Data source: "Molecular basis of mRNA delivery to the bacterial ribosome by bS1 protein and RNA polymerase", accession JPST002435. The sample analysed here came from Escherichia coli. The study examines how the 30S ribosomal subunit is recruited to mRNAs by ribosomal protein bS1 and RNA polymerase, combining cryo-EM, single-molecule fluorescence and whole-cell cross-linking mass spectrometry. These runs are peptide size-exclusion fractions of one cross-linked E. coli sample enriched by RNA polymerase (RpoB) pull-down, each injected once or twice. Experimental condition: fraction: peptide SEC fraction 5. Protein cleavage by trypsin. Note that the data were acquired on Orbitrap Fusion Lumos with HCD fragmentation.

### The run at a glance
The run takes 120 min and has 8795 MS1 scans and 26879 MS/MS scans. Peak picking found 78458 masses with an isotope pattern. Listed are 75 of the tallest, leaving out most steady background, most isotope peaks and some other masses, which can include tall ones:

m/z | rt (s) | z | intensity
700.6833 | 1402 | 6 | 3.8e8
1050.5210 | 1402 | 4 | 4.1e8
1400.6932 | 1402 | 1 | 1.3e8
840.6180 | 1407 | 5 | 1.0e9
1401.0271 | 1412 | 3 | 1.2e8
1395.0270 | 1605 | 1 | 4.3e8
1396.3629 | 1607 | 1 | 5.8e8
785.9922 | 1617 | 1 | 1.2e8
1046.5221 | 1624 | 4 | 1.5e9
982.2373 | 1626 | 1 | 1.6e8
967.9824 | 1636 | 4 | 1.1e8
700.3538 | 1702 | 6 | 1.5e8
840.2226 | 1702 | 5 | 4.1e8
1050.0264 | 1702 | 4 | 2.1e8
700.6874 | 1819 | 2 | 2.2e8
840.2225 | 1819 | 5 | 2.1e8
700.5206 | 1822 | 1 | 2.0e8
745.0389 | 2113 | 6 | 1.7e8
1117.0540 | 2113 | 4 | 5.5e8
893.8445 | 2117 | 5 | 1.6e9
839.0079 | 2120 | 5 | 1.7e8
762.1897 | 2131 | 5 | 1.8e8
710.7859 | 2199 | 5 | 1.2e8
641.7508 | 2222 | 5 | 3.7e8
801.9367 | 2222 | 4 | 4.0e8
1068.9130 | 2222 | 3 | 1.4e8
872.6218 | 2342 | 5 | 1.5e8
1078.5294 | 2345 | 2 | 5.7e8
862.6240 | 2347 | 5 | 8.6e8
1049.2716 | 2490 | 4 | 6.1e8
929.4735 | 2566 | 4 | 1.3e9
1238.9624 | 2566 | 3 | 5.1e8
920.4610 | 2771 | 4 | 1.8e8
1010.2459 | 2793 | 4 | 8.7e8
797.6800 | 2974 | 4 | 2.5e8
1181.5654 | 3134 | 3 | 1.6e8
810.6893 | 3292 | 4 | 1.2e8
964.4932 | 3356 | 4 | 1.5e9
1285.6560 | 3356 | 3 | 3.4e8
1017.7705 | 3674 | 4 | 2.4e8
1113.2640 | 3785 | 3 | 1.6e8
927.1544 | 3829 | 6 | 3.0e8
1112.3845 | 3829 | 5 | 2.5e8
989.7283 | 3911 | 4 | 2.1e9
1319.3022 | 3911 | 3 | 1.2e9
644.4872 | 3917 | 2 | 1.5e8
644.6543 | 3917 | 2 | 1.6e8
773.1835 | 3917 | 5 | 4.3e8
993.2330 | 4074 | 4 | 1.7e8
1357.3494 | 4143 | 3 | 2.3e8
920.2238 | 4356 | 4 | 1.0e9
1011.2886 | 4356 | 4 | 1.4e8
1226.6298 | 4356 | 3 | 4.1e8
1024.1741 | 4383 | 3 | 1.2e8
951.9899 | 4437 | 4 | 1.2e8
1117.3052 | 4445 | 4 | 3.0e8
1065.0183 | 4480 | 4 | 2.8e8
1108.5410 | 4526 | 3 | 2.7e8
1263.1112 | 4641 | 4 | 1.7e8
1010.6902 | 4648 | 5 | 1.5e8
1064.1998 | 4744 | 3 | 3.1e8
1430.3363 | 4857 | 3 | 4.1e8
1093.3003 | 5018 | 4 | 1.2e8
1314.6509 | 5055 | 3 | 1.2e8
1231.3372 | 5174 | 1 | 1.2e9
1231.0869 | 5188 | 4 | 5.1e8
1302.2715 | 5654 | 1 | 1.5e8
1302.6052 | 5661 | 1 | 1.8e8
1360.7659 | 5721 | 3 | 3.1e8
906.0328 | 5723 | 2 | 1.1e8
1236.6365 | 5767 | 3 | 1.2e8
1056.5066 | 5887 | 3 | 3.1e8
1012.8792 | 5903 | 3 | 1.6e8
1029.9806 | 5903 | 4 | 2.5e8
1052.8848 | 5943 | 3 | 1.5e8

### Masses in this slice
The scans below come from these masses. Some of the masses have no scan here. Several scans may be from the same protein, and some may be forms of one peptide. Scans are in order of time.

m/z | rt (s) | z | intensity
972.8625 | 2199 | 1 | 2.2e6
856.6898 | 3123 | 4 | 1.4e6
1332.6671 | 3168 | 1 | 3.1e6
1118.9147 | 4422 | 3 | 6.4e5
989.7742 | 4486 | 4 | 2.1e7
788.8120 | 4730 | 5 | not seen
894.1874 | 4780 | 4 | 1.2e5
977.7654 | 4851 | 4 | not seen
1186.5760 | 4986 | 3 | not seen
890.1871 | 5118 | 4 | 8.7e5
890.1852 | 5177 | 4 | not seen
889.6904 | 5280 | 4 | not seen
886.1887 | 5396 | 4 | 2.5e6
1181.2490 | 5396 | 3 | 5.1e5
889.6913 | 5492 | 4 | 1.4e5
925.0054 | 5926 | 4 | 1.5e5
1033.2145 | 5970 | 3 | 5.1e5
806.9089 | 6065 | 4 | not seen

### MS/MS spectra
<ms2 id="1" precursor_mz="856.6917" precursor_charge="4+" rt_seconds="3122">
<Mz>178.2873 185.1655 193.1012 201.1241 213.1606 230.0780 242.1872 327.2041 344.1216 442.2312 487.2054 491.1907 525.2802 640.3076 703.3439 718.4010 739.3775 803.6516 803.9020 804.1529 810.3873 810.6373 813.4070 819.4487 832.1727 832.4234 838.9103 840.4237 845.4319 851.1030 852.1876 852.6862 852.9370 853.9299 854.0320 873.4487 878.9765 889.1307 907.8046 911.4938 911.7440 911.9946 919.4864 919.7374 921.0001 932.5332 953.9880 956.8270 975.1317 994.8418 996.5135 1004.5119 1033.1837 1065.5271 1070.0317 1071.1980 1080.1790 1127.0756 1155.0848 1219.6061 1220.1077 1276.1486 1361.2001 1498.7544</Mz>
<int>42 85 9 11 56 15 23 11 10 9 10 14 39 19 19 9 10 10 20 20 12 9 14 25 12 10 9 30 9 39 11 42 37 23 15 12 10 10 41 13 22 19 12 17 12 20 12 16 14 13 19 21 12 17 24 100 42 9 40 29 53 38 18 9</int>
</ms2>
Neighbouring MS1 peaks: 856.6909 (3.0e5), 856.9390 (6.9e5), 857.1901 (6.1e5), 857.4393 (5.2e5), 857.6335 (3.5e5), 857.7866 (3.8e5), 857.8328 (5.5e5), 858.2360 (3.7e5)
Peptide: VINDNFGIIEGLMTTVHATTATQK[Formyl]TVDGPSHK (prob. 0.85)
Source protein: Glyceraldehyde-3-phosphate dehydrogenase A (gapA, P0A9B4)
Peak annotations: 185.1655 (a2) | 201.1241 (internal-TV) | 213.1606 (b2) | 230.0780 (internal-ND) | 327.2041 (b3) | 344.1216 (internal-NDN) | 442.2312 (b4) | 491.1907 (internal-NDNF) | 525.2802 (y5) | 640.3076 (y6) | 703.3439 (b6) | 739.3775 (y7) | 803.6516 (y30++++) | 803.9020 (y30++++ 13C) | 804.1529 (y30++++ 13C2) | 813.4070 (y23+++) | 840.4237 (y8) | 851.1030 (y24+++) | 852.1876 (prec-H2O++++) | 853.9299 (y16++) | 873.4487 (b8) | 907.8046 (y26+++) | 953.9880 (y18++) | 956.8270 (y27+++) | 994.8418 (y28+++) | 996.5135 (y9) | 1004.5119 (y19++) | 1033.1837 (y29+++) | 1070.0317 (y20++) | 1071.1980 (y30+++) | 1155.0848 (y22++) | 1219.6061 (y23++) | 1220.1077 (y23++ 13C) | 1276.1486 (y24++) | 1361.2001 (y26++) | 1498.7544 (y14)

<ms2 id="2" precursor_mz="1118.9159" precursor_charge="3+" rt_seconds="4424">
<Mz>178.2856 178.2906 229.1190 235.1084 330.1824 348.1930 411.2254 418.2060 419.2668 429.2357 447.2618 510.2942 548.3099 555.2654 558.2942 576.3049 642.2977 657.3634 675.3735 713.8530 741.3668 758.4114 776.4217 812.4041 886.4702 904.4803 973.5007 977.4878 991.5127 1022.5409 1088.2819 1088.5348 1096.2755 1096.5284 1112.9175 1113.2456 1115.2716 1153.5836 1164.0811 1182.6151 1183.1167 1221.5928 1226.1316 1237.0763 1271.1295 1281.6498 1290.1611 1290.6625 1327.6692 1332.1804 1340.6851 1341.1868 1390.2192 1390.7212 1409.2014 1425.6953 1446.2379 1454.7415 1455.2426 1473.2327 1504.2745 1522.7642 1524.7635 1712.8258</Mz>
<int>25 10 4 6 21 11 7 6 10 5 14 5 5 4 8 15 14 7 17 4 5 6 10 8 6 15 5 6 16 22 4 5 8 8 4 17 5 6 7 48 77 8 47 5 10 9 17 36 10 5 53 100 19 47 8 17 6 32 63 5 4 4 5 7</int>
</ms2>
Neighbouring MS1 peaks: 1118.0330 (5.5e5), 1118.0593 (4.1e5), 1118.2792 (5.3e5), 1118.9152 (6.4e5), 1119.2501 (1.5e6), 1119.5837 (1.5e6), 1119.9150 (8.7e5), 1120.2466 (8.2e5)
Peptide: FSLVEVTQSPSLLLQGMVGSQMPIAVSHGEGR (prob. 0.99)
Source protein: Phosphoribosylformylglycinamidine synthase (purL, Q8XA46)
Peak annotations: 229.1190 (internal-VE) | 235.1084 (b2) | 330.1824 (b3-H2O) | 348.1930 (b3) | 418.2060 (y4) | 419.2668 (a4) | 429.2357 (internal-SLVE) | 447.2618 (b4) | 548.3099 (a5) | 555.2654 (y5) | 558.2942 (b5-H2O) | 576.3049 (b5) | 642.2977 (y6) | 657.3634 (b6-H2O) | 675.3735 (b6) | 741.3668 (y7) | 758.4114 (b7-H2O) | 776.4217 (b7) | 812.4041 (y8) | 886.4702 (b8-H2O) | 904.4803 (b8) | 973.5007 (b9-H2O) | 977.4878 (y19++) | 991.5127 (b9) | 1022.5409 (y10) | 1112.9175 (prec-H2O+++) | 1113.2456 (prec-NH3+++) | 1153.5836 (y11) | 1182.6151 (y23++) | 1183.1167 (y23++ 13C) | 1226.1316 (y24++) | 1281.6498 (y12) | 1290.1611 (y25++) | 1290.6625 (y25++ 13C) | 1332.1804 (y26-NH3++) | 1340.6851 (y26++) | 1341.1868 (y26++ 13C) | 1390.2192 (y27++) | 1390.7212 (y27++ 13C) | 1425.6953 (y14) | 1446.2379 (y28-NH3++) | 1454.7415 (y28++) | 1455.2426 (y28++ 13C) | 1504.2745 (y29++) | 1524.7635 (y15) | 1712.8258 (y17)

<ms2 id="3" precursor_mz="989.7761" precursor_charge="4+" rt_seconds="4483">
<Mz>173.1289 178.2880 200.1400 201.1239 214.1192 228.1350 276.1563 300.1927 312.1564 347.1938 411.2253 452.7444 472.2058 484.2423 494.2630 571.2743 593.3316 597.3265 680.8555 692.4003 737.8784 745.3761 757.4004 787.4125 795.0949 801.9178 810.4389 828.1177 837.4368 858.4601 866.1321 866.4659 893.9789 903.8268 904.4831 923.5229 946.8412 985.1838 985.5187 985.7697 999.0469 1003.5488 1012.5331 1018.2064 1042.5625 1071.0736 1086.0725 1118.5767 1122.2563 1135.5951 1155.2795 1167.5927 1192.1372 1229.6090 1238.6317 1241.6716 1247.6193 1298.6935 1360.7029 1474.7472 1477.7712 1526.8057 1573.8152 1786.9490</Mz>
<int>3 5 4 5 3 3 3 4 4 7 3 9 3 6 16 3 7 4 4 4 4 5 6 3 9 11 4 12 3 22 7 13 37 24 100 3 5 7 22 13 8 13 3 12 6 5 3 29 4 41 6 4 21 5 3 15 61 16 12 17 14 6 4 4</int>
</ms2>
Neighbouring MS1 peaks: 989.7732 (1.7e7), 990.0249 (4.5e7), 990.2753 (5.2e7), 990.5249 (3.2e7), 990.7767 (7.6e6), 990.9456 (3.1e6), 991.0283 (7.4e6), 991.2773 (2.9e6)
Peptide: SLVSDDKKDTGTIEIIAPLSGEIVNIEDVPDVVFAEK (prob. 0.99)
Source protein: PTS system glucose-specific EIIA component (crr, P69783)
Peak annotations: 173.1289 (a2) | 200.1400 (internal-NI-CO) | 201.1239 (b2) | 214.1192 (internal-VN) | 228.1350 (internal-NI) | 276.1563 (y2) | 300.1927 (b3) | 312.1564 (internal-DVP) | 347.1938 (y3) | 411.2253 (internal-VPDV) | 452.7444 (y8++) | 472.2058 (internal-NIED) | 484.2423 (b5-H2O) | 494.2630 (y4) | 593.3316 (y5) | 597.3265 (internal-PLSGEI) | 680.8555 (b13++) | 692.4003 (y6) | 737.8784 (y13++) | 745.3761 (b7) | 757.4004 (b22+++) | 787.4125 (y14++) | 795.0949 (b23+++) | 801.9178 (b15++) | 828.1177 (b24+++) | 858.4601 (b16++) | 866.1321 (b25+++) | 866.4659 (b25+++ 13C) | 893.9789 (b17++) | 903.8268 (b26+++) | 904.4831 (y8) | 946.8412 (b27+++) | 985.1838 (b28+++) | 985.5187 (prec-NH3++++) | 985.7697 (prec-NH3++++ 13C) | 999.0469 (b19++) | 1003.5488 (y9) | 1018.2064 (b29+++) | 1042.5625 (b20++) | 1071.0736 (b21++) | 1118.5767 (y10) | 1135.5951 (b22++) | 1192.1372 (b23++) | 1229.6090 (b12-H2O) | 1241.6716 (b24++) | 1247.6193 (b12) | 1298.6935 (b25++) | 1360.7029 (b13) | 1474.7472 (y13) | 1526.8057 (b29++) | 1573.8152 (y14) | 1786.9490 (b17)

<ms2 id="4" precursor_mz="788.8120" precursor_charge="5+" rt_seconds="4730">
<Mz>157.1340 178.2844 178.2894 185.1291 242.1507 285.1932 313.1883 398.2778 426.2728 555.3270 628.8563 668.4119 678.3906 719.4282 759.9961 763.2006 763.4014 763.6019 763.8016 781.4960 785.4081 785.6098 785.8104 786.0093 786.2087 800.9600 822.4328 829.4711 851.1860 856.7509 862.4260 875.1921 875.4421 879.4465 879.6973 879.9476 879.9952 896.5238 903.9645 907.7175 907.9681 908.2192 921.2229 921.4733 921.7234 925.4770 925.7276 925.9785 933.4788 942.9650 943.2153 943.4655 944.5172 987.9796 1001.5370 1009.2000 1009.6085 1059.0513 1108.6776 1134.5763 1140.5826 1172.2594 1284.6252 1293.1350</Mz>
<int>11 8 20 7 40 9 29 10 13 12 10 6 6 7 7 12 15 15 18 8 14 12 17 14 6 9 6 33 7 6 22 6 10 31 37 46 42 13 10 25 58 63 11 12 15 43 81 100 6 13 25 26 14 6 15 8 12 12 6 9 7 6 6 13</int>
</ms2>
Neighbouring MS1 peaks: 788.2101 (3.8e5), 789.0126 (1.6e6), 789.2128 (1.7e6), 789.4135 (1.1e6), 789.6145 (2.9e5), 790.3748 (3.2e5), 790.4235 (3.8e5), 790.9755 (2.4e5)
Peptide: AGIALNDNFVKLVSW[Dioxidation]YDNETGYSNKVLDLIAHISK (prob. 0.85)
Source protein: Glyceraldehyde-3-phosphate dehydrogenase A (gapA, P0A9B4)
Peak annotations: 242.1507 (b3) | 285.1932 (a4) | 313.1883 (b4) | 398.2778 (a5) | 426.2728 (b5) | 555.3270 (y5) | 628.8563 (b12++) | 668.4119 (y6) | 678.3906 (b13++) | 719.4282 (y13++) | 763.2006 (y33^5) | 763.4014 (y33^5 13C) | 763.6019 (y33^5 13C2) | 763.8016 (y33^5 13C3) | 781.4960 (y7) | 785.4081 (prec-NH3^5) | 785.6098 (prec-NH3^5 13C) | 785.8104 (prec-NH3^5 13C2) | 786.0093 (prec-NH3^5 13C3) | 800.9600 (y14++) | 822.4328 (b15-NH3++) | 829.4711 (y15++) | 862.4260 (y22+++) | 879.9952 (y16++) | 896.5238 (y8) | 903.9645 (b16-NH3++) | 944.5172 (y17++) | 1001.5370 (y18++) | 1009.6085 (y9) | 1059.0513 (y19++) | 1108.6776 (y10) | 1140.5826 (y20++) | 1172.2594 (y30+++) | 1284.6252 (y22-NH3++) | 1293.1350 (y22++)

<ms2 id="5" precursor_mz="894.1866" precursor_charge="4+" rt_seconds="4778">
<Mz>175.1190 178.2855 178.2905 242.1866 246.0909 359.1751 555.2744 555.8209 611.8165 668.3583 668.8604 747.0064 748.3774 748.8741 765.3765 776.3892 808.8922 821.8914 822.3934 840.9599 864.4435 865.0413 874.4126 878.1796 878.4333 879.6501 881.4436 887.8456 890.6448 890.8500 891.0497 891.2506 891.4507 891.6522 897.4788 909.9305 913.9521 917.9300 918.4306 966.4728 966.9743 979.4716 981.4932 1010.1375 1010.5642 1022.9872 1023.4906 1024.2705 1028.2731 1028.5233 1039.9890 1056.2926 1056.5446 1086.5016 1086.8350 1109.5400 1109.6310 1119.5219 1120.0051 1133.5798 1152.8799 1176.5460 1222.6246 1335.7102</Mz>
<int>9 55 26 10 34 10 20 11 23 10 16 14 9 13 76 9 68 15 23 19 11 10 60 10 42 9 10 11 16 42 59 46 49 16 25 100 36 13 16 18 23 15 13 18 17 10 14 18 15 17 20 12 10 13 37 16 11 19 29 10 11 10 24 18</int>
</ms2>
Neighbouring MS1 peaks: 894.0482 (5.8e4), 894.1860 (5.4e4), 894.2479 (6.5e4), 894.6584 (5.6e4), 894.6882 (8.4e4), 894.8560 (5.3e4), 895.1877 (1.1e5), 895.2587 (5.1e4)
Peptide: DM[Oxidation]IQNHLLQILC[Carbamidomethyl]M[Oxidation]IAMSPPSDLSADSIRDEK (prob. 0.90)
Source protein: Glucose-6-phosphate 1-dehydrogenase (zwf, Q8XCJ6)
Peak annotations: 555.2744 (b9++) | 611.8165 (b10++) | 668.3583 (b11++) | 668.8604 (b11++ 13C) | 747.0064 (y20+++) | 748.3774 (b12++) | 748.8741 (b12++ 13C) | 765.3765 (y14++) | 808.8922 (y15++) | 821.8914 (b13++) | 822.3934 (y22+++) | 874.4126 (y16++) | 878.1796 (prec-CH4SO++++) | 878.4333 (b14++) | 909.9305 (y17++) | 913.9521 (b15++) | 966.4728 (y18++) | 966.9743 (y18++ 13C) | 979.4716 (b16++) | 1022.9872 (b17++) | 1023.4906 (b17++ 13C) | 1039.9890 (y19++) | 1109.5400 (b9) | 1120.0051 (y20++) | 1133.5798 (y10) | 1176.5460 (y21++) | 1222.6246 (b10) | 1335.7102 (b11)

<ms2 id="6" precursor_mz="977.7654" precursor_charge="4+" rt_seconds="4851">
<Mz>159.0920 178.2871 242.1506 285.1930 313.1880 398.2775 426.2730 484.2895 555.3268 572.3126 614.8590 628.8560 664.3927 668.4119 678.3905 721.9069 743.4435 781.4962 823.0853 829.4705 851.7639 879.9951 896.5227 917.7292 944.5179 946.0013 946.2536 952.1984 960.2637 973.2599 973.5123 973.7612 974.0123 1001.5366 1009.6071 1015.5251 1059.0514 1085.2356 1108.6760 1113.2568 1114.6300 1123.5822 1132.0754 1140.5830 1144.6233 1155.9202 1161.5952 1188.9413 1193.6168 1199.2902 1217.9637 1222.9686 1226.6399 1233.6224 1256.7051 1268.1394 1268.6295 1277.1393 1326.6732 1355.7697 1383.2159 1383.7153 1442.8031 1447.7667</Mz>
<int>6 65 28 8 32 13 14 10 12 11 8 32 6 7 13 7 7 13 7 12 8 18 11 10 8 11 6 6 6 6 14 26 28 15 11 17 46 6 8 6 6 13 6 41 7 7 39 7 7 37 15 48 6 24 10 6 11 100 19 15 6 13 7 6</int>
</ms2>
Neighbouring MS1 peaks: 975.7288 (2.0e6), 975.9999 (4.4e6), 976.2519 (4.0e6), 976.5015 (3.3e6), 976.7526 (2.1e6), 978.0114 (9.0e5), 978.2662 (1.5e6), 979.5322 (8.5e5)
Compared with scan 4, the neutral mass is about 31.99 Da lighter. The peaks in common include that scan's y9, y10, y15++, y16++, y17++, y18++, y19++ and y20++. Moved by the same mass, divided by the ion's charge: scan 4's y22++ to 1277.1393, y22+++ to 851.7639, y30+++ to 1161.5952.
Peptide: AGIALNDNFVKLVSWYDNETGYSNKVLDLIAHISK (prob. 0.99)
Source protein: Glyceraldehyde-3-phosphate dehydrogenase A (gapA, P0A9B4)
Peak annotations: 159.0920 (W immonium) | 242.1506 (b3) | 285.1930 (a4) | 313.1880 (b4) | 398.2775 (a5) | 426.2730 (b5) | 484.2895 (y4) | 555.3268 (y5) | 572.3126 (b11++) | 628.8560 (b12++) | 668.4119 (y6) | 678.3905 (b13++) | 721.9069 (b14++) | 781.4962 (y7) | 829.4705 (y15++) | 851.7639 (y22+++) | 879.9951 (y16++) | 896.5227 (y8) | 944.5179 (y17++) | 973.2599 (prec-H2O++++) | 973.5123 (prec-NH3++++) | 973.7612 (prec-NH3++++ 13C) | 974.0123 (prec-NH3++++ 13C2) | 1001.5366 (y18++) | 1009.6071 (y9) | 1015.5251 (b10) | 1059.0514 (y19++) | 1085.2356 (y28+++) | 1108.6760 (y10) | 1123.5822 (y29+++) | 1132.0754 (y20-NH3++) | 1140.5830 (y20++) | 1161.5952 (y30+++) | 1199.2902 (y31+++) | 1222.9686 (y32+++) | 1233.6224 (y21++) | 1256.7051 (b12) | 1268.1394 (y22-H2O++) | 1268.6295 (y22-NH3++) | 1277.1393 (y22++) | 1326.6732 (y23++) | 1355.7697 (b13) | 1383.2159 (y24++) | 1383.7153 (y24++ 13C) | 1442.8031 (b14)

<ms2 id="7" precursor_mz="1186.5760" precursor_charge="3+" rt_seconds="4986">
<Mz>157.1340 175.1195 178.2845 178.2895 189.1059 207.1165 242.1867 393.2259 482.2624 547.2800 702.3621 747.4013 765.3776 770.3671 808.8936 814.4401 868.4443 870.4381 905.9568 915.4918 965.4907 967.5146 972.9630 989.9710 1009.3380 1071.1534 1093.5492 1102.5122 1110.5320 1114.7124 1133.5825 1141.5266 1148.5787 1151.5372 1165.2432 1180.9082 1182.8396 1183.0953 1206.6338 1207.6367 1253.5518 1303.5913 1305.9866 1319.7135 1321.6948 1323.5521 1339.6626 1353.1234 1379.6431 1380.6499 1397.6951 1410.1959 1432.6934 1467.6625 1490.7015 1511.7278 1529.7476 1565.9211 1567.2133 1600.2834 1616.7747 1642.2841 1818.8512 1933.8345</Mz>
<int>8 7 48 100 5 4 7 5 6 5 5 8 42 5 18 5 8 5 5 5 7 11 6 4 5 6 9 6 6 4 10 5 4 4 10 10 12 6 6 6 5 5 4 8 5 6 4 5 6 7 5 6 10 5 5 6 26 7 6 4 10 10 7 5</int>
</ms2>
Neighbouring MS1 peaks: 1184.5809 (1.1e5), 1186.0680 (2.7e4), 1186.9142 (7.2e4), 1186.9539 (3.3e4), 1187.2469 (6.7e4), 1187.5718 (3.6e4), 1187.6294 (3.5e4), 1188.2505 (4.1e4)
Compared with scan 5, this peptide measures about 16.01 Da lighter. Shared peaks include scan 5's y10, y14++ and y15++. Shifted by that mass, divided by the ion's charge: that scan's b9 to 1093.5492, b10 to 1206.6338, b11 to 1319.7135, b14++ to 870.4381, b15++ to 905.9568.
Peptide: DMIQNHLLQILC[Carbamidomethyl]M[Oxidation]IAMSPPSDLSADSIRDEK (prob. 0.90)
Source protein: Glucose-6-phosphate 1-dehydrogenase (zwf, Q8XCJ6)
Peak annotations: 547.2800 (y4) | 747.4013 (y6) | 765.3776 (y14++) | 808.8936 (y15++) | 870.4381 (b14++) | 905.9568 (b15++) | 965.4907 (b8) | 1093.5492 (b9) | 1133.5825 (y10) | 1165.2432 (prec-CH4SO+++) | 1180.9082 (prec-NH3+++) | 1206.6338 (b10) | 1207.6367 (b10 13C) | 1319.7135 (b11) | 1410.1959 (y25++) | 1432.6934 (y13) | 1511.7278 (y14-H2O) | 1529.7476 (y14) | 1616.7747 (y15) | 1818.8512 (y17)

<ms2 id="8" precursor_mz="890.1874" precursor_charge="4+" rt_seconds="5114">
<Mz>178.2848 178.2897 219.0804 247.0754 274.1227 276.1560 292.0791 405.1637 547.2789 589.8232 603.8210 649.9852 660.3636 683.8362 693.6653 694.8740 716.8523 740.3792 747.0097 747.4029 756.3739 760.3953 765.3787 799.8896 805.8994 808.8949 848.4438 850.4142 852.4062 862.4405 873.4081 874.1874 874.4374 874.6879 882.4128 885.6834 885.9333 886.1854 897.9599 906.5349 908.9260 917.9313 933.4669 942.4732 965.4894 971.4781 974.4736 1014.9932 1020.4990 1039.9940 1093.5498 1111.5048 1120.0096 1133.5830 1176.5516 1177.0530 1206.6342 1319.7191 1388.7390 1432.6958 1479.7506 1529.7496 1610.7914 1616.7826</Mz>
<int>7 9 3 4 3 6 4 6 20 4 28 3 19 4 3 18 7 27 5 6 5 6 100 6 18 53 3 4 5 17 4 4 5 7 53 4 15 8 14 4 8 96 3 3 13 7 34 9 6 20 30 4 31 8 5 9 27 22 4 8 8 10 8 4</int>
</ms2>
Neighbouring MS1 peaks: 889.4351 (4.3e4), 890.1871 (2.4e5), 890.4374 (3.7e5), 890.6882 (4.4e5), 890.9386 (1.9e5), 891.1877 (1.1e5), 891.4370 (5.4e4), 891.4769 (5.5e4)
The same neutral mass as scan 7, in a different charge state, but 2 min later. A modification may sit on another residue here, which would move the fragments between the two sites. Shared peaks include that scan's b11, y6, y10, y13, y14, y14++, y15 and y15++.
Peptide: DMIQNHLLQILC[Carbamidomethyl]MIAM[Oxidation]SPPSDLSADSIRDEK (prob. 0.99)
Source protein: Glucose-6-phosphate 1-dehydrogenase (zwf, Q8XCJ6)
Peak annotations: 219.0804 (a2) | 247.0754 (b2) | 274.1227 (internal-LC[Carbamidomethyl]) | 276.1560 (y2) | 292.0791 (internal-C[Carbamidomethyl]M) | 405.1637 (internal-LC[Carbamidomethyl]M) | 603.8210 (b10++) | 649.9852 (y18+++) | 660.3636 (y5) | 693.6653 (y19+++) | 716.8523 (y13++) | 740.3792 (b12++) | 747.0097 (y20+++) | 747.4029 (y6) | 756.3739 (y14-H2O++) | 765.3787 (y14++) | 799.8896 (y15-H2O++) | 805.8994 (b13++) | 808.8949 (y15++) | 850.4142 (y16-CH4SO++) | 852.4062 (b7) | 873.4081 (y16-H2O++) | 874.1874 (prec-CH4SO++++) | 874.4374 (prec-CH4SO++++ 13C) | 874.6879 (prec-CH4SO++++ 13C2) | 882.4128 (y16++) | 885.6834 (prec-H2O++++) | 885.9333 (prec-NH3++++) | 886.1854 (prec-NH3++++ 13C) | 897.9599 (b15++) | 908.9260 (y17-H2O++) | 917.9313 (y17++) | 933.4669 (y8) | 942.4732 (y18-CH4SO++) | 965.4894 (b8) | 971.4781 (b16++) | 974.4736 (y18++) | 1014.9932 (b17++) | 1020.4990 (y9) | 1039.9940 (y19++) | 1093.5498 (b9) | 1111.5048 (y20-NH3++) | 1120.0096 (y20++) | 1133.5830 (y10) | 1176.5516 (y21++) | 1177.0530 (y21++ 13C) | 1206.6342 (b10) | 1319.7191 (b11) | 1432.6958 (y13) | 1479.7506 (b12) | 1529.7496 (y14) | 1610.7914 (b13) | 1616.7826 (y15)

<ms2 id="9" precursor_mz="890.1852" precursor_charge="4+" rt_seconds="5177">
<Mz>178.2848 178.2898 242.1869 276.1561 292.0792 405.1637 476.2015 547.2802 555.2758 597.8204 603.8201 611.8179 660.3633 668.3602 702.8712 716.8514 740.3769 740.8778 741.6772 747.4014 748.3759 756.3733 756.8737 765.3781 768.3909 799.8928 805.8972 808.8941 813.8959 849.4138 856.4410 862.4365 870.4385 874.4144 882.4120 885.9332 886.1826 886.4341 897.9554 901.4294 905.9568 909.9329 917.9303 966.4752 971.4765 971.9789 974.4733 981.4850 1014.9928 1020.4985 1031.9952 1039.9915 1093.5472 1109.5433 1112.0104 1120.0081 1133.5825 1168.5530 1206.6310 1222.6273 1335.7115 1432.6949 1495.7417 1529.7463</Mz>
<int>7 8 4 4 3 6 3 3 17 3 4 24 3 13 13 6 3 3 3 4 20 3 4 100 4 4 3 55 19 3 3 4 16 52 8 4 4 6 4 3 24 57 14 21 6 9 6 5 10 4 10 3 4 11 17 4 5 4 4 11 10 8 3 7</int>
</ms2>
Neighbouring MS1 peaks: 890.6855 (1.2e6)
The same neutral mass as scan 7, in a different charge state, but 3 min later. A modification may sit on another residue here, which would move the fragments between the two sites. Recurring here: scan 7's b15++, y4, y6, y10, y13, y14, y14++ and y15++.
Peptide: DM[Oxidation]IQNHLLQILC[Carbamidomethyl]MIAMSPPSDLSADSIRDEK (prob. 0.99)
Source protein: Glucose-6-phosphate 1-dehydrogenase (zwf, Q8XCJ6)
Peak annotations: 276.1561 (y2) | 292.0792 (internal-C[Carbamidomethyl]M) | 405.1637 (internal-LC[Carbamidomethyl]M) | 476.2015 (internal-C[Carbamidomethyl]MIA) | 547.2802 (y4) | 555.2758 (b9++) | 611.8179 (b10++) | 660.3633 (y5) | 668.3602 (b11++) | 716.8514 (y13++) | 741.6772 (y20+++) | 747.4014 (y6) | 748.3759 (b12++) | 756.3733 (y14-H2O++) | 756.8737 (y14-H2O++ 13C) | 765.3781 (y14++) | 799.8928 (y15-H2O++) | 808.8941 (y15++) | 813.8959 (b13++) | 862.4365 (y7) | 870.4385 (b14++) | 874.4144 (y16++) | 885.9332 (prec-NH3++++) | 886.1826 (prec-NH3++++ 13C) | 886.4341 (prec-NH3++++ 13C2) | 905.9568 (b15++) | 909.9329 (y17++) | 966.4752 (y18++) | 971.4765 (b16++) | 971.9789 (b16++ 13C) | 981.4850 (b8) | 1014.9928 (b17++) | 1020.4985 (y9) | 1031.9952 (y19++) | 1109.5433 (b9) | 1112.0104 (y20++) | 1133.5825 (y10) | 1168.5530 (y21++) | 1222.6273 (b10) | 1335.7115 (b11) | 1432.6949 (y13) | 1495.7417 (b12) | 1529.7463 (y14)

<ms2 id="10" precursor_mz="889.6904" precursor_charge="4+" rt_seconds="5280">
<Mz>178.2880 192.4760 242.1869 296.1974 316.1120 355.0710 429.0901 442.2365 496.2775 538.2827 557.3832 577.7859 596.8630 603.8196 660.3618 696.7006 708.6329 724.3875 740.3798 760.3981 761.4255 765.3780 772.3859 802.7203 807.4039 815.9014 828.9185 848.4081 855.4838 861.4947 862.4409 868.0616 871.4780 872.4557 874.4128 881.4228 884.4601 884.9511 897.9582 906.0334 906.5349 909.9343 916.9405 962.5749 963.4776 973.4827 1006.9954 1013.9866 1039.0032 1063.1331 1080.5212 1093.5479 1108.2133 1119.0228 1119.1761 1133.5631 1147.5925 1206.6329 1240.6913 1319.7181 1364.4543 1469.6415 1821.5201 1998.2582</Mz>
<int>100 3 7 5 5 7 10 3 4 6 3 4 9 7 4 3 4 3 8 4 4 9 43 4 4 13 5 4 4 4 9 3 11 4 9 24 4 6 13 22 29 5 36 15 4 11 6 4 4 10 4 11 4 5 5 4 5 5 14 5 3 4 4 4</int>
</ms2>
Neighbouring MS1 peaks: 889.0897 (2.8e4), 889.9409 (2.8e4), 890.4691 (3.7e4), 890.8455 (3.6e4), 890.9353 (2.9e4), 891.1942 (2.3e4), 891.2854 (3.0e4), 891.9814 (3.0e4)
Peptide: unidentified

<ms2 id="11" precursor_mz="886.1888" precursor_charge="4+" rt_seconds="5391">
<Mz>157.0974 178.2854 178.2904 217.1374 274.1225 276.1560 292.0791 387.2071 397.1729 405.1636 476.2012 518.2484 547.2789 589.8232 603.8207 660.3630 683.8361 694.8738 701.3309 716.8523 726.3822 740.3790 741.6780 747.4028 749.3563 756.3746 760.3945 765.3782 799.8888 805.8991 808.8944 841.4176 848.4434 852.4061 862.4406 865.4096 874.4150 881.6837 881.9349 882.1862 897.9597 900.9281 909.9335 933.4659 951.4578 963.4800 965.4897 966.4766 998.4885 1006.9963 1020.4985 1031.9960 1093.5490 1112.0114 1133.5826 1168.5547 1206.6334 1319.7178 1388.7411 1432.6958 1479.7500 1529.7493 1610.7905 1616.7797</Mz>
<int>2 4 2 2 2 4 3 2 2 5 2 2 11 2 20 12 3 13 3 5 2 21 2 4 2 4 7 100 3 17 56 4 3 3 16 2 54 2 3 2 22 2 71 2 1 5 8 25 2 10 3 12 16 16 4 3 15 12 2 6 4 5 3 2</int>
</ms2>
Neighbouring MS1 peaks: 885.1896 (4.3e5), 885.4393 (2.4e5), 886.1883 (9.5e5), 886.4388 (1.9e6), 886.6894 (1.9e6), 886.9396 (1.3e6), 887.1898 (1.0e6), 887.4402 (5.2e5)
Relative to scan 7, the neutral mass is about 15.98 Da lighter. The peaks in common include scan 7's b11, y6, y10, y13, y14, y14++, y15 and y15++. Moved by the same mass, divided by the ion's charge: scan 7's b15++ to 897.9597.
Peptide: DMIQNHLLQILC[Carbamidomethyl]MIAMSPPSDLSADSIRDEK (prob. 0.99)
Source protein: Glucose-6-phosphate 1-dehydrogenase (zwf, Q8XCJ6)
Peak annotations: 274.1225 (internal-LC[Carbamidomethyl]) | 276.1560 (y2) | 292.0791 (internal-C[Carbamidomethyl]M) | 387.2071 (internal-ILC[Carbamidomethyl]) | 397.1729 (internal-PPSD) | 405.1636 (internal-LC[Carbamidomethyl]M) | 476.2012 (internal-C[Carbamidomethyl]MIA) | 518.2484 (internal-ILC[Carbamidomethyl]M) | 603.8207 (b10++) | 660.3630 (y5) | 716.8523 (y13++) | 740.3790 (b12++) | 741.6780 (y20+++) | 747.4028 (y6) | 756.3746 (y14-H2O++) | 765.3782 (y14++) | 799.8888 (y15-H2O++) | 805.8991 (b13++) | 808.8944 (y15++) | 852.4061 (b7) | 865.4096 (y16-H2O++) | 874.4150 (y16++) | 881.6837 (prec-H2O++++) | 881.9349 (prec-NH3++++) | 882.1862 (prec-NH3++++ 13C) | 897.9597 (b15++) | 900.9281 (y17-H2O++) | 909.9335 (y17++) | 933.4659 (y8) | 963.4800 (b16++) | 965.4897 (b8) | 966.4766 (y18++) | 998.4885 (b17-NH3++) | 1006.9963 (b17++) | 1020.4985 (y9) | 1031.9960 (y19++) | 1093.5490 (b9) | 1112.0114 (y20++) | 1133.5826 (y10) | 1168.5547 (y21++) | 1206.6334 (b10) | 1319.7178 (b11) | 1432.6958 (y13) | 1479.7500 (b12) | 1529.7493 (y14) | 1610.7905 (b13) | 1616.7797 (y15)

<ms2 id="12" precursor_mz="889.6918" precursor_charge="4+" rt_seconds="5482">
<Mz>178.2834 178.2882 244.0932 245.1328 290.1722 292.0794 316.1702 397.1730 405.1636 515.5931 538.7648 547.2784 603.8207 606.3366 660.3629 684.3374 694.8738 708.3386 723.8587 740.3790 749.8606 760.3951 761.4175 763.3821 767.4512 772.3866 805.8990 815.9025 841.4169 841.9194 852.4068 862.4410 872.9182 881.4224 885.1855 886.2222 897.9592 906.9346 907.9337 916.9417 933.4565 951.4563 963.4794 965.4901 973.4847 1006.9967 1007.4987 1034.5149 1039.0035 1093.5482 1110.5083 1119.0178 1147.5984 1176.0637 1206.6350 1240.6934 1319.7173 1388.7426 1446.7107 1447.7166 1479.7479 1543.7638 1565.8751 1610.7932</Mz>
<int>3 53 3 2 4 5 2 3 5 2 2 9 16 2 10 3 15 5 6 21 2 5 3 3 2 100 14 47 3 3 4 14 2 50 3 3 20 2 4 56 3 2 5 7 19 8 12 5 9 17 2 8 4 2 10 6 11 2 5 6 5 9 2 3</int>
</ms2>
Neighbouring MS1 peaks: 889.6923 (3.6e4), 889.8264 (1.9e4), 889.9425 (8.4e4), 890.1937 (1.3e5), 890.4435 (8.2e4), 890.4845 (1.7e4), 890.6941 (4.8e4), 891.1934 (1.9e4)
Peptide: no reliable match

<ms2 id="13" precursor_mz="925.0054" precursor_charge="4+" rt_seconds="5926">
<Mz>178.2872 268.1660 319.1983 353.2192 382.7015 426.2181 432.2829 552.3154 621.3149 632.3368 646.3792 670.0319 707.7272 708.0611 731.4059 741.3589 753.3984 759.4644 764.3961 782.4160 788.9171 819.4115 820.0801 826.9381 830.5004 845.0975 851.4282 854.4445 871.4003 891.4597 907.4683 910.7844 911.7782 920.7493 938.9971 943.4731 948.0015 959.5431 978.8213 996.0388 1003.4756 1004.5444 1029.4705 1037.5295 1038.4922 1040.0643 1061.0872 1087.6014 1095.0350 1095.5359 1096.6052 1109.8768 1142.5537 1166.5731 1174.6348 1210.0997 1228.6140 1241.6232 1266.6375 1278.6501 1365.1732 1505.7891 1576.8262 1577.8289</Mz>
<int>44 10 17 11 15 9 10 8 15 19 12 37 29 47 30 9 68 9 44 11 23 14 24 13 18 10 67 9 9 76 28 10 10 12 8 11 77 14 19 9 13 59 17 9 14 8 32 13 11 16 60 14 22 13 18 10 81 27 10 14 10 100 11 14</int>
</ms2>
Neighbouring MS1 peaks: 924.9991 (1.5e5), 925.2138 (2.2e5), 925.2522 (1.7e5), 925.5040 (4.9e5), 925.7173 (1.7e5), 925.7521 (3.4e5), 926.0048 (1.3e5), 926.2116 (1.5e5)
Peptide: [Gln->pyro-Glu]-QSPLALWQAHYVKDKLMASHPGLVVELVPMVTR (prob. 0.40)
Source protein: Porphobilinogen deaminase (hemC, Q8XAP3), if the peptide is right
Peak annotations: 268.1660 (internal-PGL) | 731.4059 (y20+++) | 753.3984 (b13++) | 907.4683 (b8) | 920.7493 (prec-NH3++++) | 1087.6014 (y20-H2O++) | 1096.6052 (y20++) | 1278.6501 (b11) | 1505.7891 (b13)

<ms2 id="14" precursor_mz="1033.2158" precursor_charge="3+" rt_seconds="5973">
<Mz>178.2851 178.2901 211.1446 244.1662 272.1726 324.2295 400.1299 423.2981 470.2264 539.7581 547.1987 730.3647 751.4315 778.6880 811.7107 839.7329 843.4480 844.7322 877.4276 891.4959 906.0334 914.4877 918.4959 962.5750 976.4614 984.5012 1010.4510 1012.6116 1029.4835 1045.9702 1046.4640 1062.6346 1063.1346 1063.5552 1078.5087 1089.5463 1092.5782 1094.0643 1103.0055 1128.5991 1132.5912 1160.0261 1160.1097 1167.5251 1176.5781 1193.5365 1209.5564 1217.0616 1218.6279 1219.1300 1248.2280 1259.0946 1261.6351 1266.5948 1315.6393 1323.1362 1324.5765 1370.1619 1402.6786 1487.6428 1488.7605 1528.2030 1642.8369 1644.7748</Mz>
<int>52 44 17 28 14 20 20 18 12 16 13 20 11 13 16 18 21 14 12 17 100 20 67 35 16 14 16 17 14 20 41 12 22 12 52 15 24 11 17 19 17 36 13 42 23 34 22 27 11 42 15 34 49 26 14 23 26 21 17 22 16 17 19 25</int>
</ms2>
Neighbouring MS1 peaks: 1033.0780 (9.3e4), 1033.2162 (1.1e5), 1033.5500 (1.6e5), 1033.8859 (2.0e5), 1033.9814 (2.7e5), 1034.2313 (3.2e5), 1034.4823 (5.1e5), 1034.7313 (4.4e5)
Peptide: DTGTIEIIAPLSGEIVNIEDVPDVVFAE[Methyl]K (prob. 0.25) or DTGTIEIIAPLSGEIVNIEDVPD[Methyl]VVFAEK (prob. 0.10)
Source protein: PTS system glucose-specific EIIA component (crr, P69783), if the peptide is right
Peak annotations (top candidate): 470.2264 (b5-H2O) | 730.3647 (b7) | 843.4480 (b8) | 914.4877 (b9) | 918.4959 (y8) | 1092.5782 (y20++) | 1132.5912 (y10) | 1261.6351 (y11) | 1488.7605 (y13)

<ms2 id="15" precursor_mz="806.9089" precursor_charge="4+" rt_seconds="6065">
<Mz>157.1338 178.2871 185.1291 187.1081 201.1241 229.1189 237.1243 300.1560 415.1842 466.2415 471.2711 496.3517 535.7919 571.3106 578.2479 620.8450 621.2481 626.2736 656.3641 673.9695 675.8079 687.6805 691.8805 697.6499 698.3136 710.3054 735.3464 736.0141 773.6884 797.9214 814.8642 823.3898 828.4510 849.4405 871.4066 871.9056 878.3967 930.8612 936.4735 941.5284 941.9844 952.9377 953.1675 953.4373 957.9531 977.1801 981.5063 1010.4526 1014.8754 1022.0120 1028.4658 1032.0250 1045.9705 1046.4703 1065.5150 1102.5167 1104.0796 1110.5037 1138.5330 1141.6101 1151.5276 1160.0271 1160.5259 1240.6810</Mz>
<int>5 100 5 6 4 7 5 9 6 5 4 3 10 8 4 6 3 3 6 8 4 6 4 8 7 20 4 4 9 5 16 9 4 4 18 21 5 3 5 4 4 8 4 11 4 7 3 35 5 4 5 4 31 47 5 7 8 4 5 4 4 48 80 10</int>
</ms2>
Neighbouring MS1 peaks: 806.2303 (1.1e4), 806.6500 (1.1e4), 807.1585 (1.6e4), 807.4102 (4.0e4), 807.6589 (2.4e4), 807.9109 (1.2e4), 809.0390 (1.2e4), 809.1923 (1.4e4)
Peptide: [Acetyl]-SITKDQIIEAVAAMSVM[Oxidation]DVVELISAM[Oxidation]EEK (prob. 0.50) or [Acetyl]-SITKDQIIEAVAAM[Oxidation]SVMDVVELISAM[Oxidation]EEK (prob. 0.40)
Source protein: Large ribosomal subunit protein bL12 (rplL, P0A7K4)
Peak annotations (top candidate): 471.2711 (b8++) | 535.7919 (b9++) | 571.3106 (b10++) | 620.8450 (b11++) | 656.3641 (b12++) | 691.8805 (b13++) | 710.3054 (y6) | 823.3898 (y7) | 828.4510 (b7) | 936.4735 (y8) | 941.5284 (b8) | 1022.0120 (b19-H2O++) | 1065.5150 (y9) | 1141.6101 (b10) | 1240.6810 (b11)

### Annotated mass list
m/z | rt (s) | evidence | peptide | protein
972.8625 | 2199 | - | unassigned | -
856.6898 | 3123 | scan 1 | VINDNFGIIEGLMTTVHATTATQK[Formyl]TVDGPSHK | gapA
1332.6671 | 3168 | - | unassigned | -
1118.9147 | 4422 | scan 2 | FSLVEVTQSPSLLLQGMVGSQMPIAVSHGEGR | purL
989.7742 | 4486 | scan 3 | SLVSDDKKDTGTIEIIAPLSGEIVNIEDVPDVVFAEK | crr
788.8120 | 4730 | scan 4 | AGIALNDNFVKLVSW[Dioxidation]YDNETGYSNKVLDLIAHISK | gapA
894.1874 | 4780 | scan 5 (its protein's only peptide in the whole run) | DM[Oxidation]IQNHLLQILC[Carbamidomethyl]M[Oxidation]IAMSPPSDLSADSIRDEK | zwf (rests on one peptide)
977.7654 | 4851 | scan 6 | AGIALNDNFVKLVSWYDNETGYSNKVLDLIAHISK | gapA
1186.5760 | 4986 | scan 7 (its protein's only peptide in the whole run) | DMIQNHLLQILC[Carbamidomethyl]M[Oxidation]IAMSPPSDLSADSIRDEK | zwf (rests on one peptide)
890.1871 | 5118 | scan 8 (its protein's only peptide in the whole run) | DMIQNHLLQILC[Carbamidomethyl]MIAM[Oxidation]SPPSDLSADSIRDEK | zwf (rests on one peptide)
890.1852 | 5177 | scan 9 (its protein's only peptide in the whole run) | DM[Oxidation]IQNHLLQILC[Carbamidomethyl]MIAMSPPSDLSADSIRDEK | zwf (rests on one peptide)
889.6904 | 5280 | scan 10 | unassigned | -
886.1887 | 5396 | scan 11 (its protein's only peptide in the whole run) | DMIQNHLLQILC[Carbamidomethyl]MIAMSPPSDLSADSIRDEK | zwf (rests on one peptide)
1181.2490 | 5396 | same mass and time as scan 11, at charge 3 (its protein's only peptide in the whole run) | DMIQNHLLQILC[Carbamidomethyl]MIAMSPPSDLSADSIRDEK | zwf (rests on one peptide)
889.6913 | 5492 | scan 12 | unassigned | -
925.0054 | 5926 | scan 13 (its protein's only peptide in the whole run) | [Gln->pyro-Glu]-QSPLALWQAHYVKDKLMASHPGLVVELVPMVTR (only a guess) | hemC, if the peptide is right (rests on one peptide)
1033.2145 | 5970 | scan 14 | DTGTIEIIAPLSGEIVNIEDVPDVVFAE[Methyl]K (only a guess) | crr, if the peptide is right
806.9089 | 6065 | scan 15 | [Acetyl]-SITKDQIIEAVAAMSVM[Oxidation]DVVELISAM[Oxidation]EEK (site uncertain) | rplL

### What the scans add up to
- Scans 1, 4 and 6: 2 peptides of Glyceraldehyde-3-phosphate dehydrogenase A (gapA, P0A9B4). These scans cover residues 161-192 and 297-331 of its 331 residues.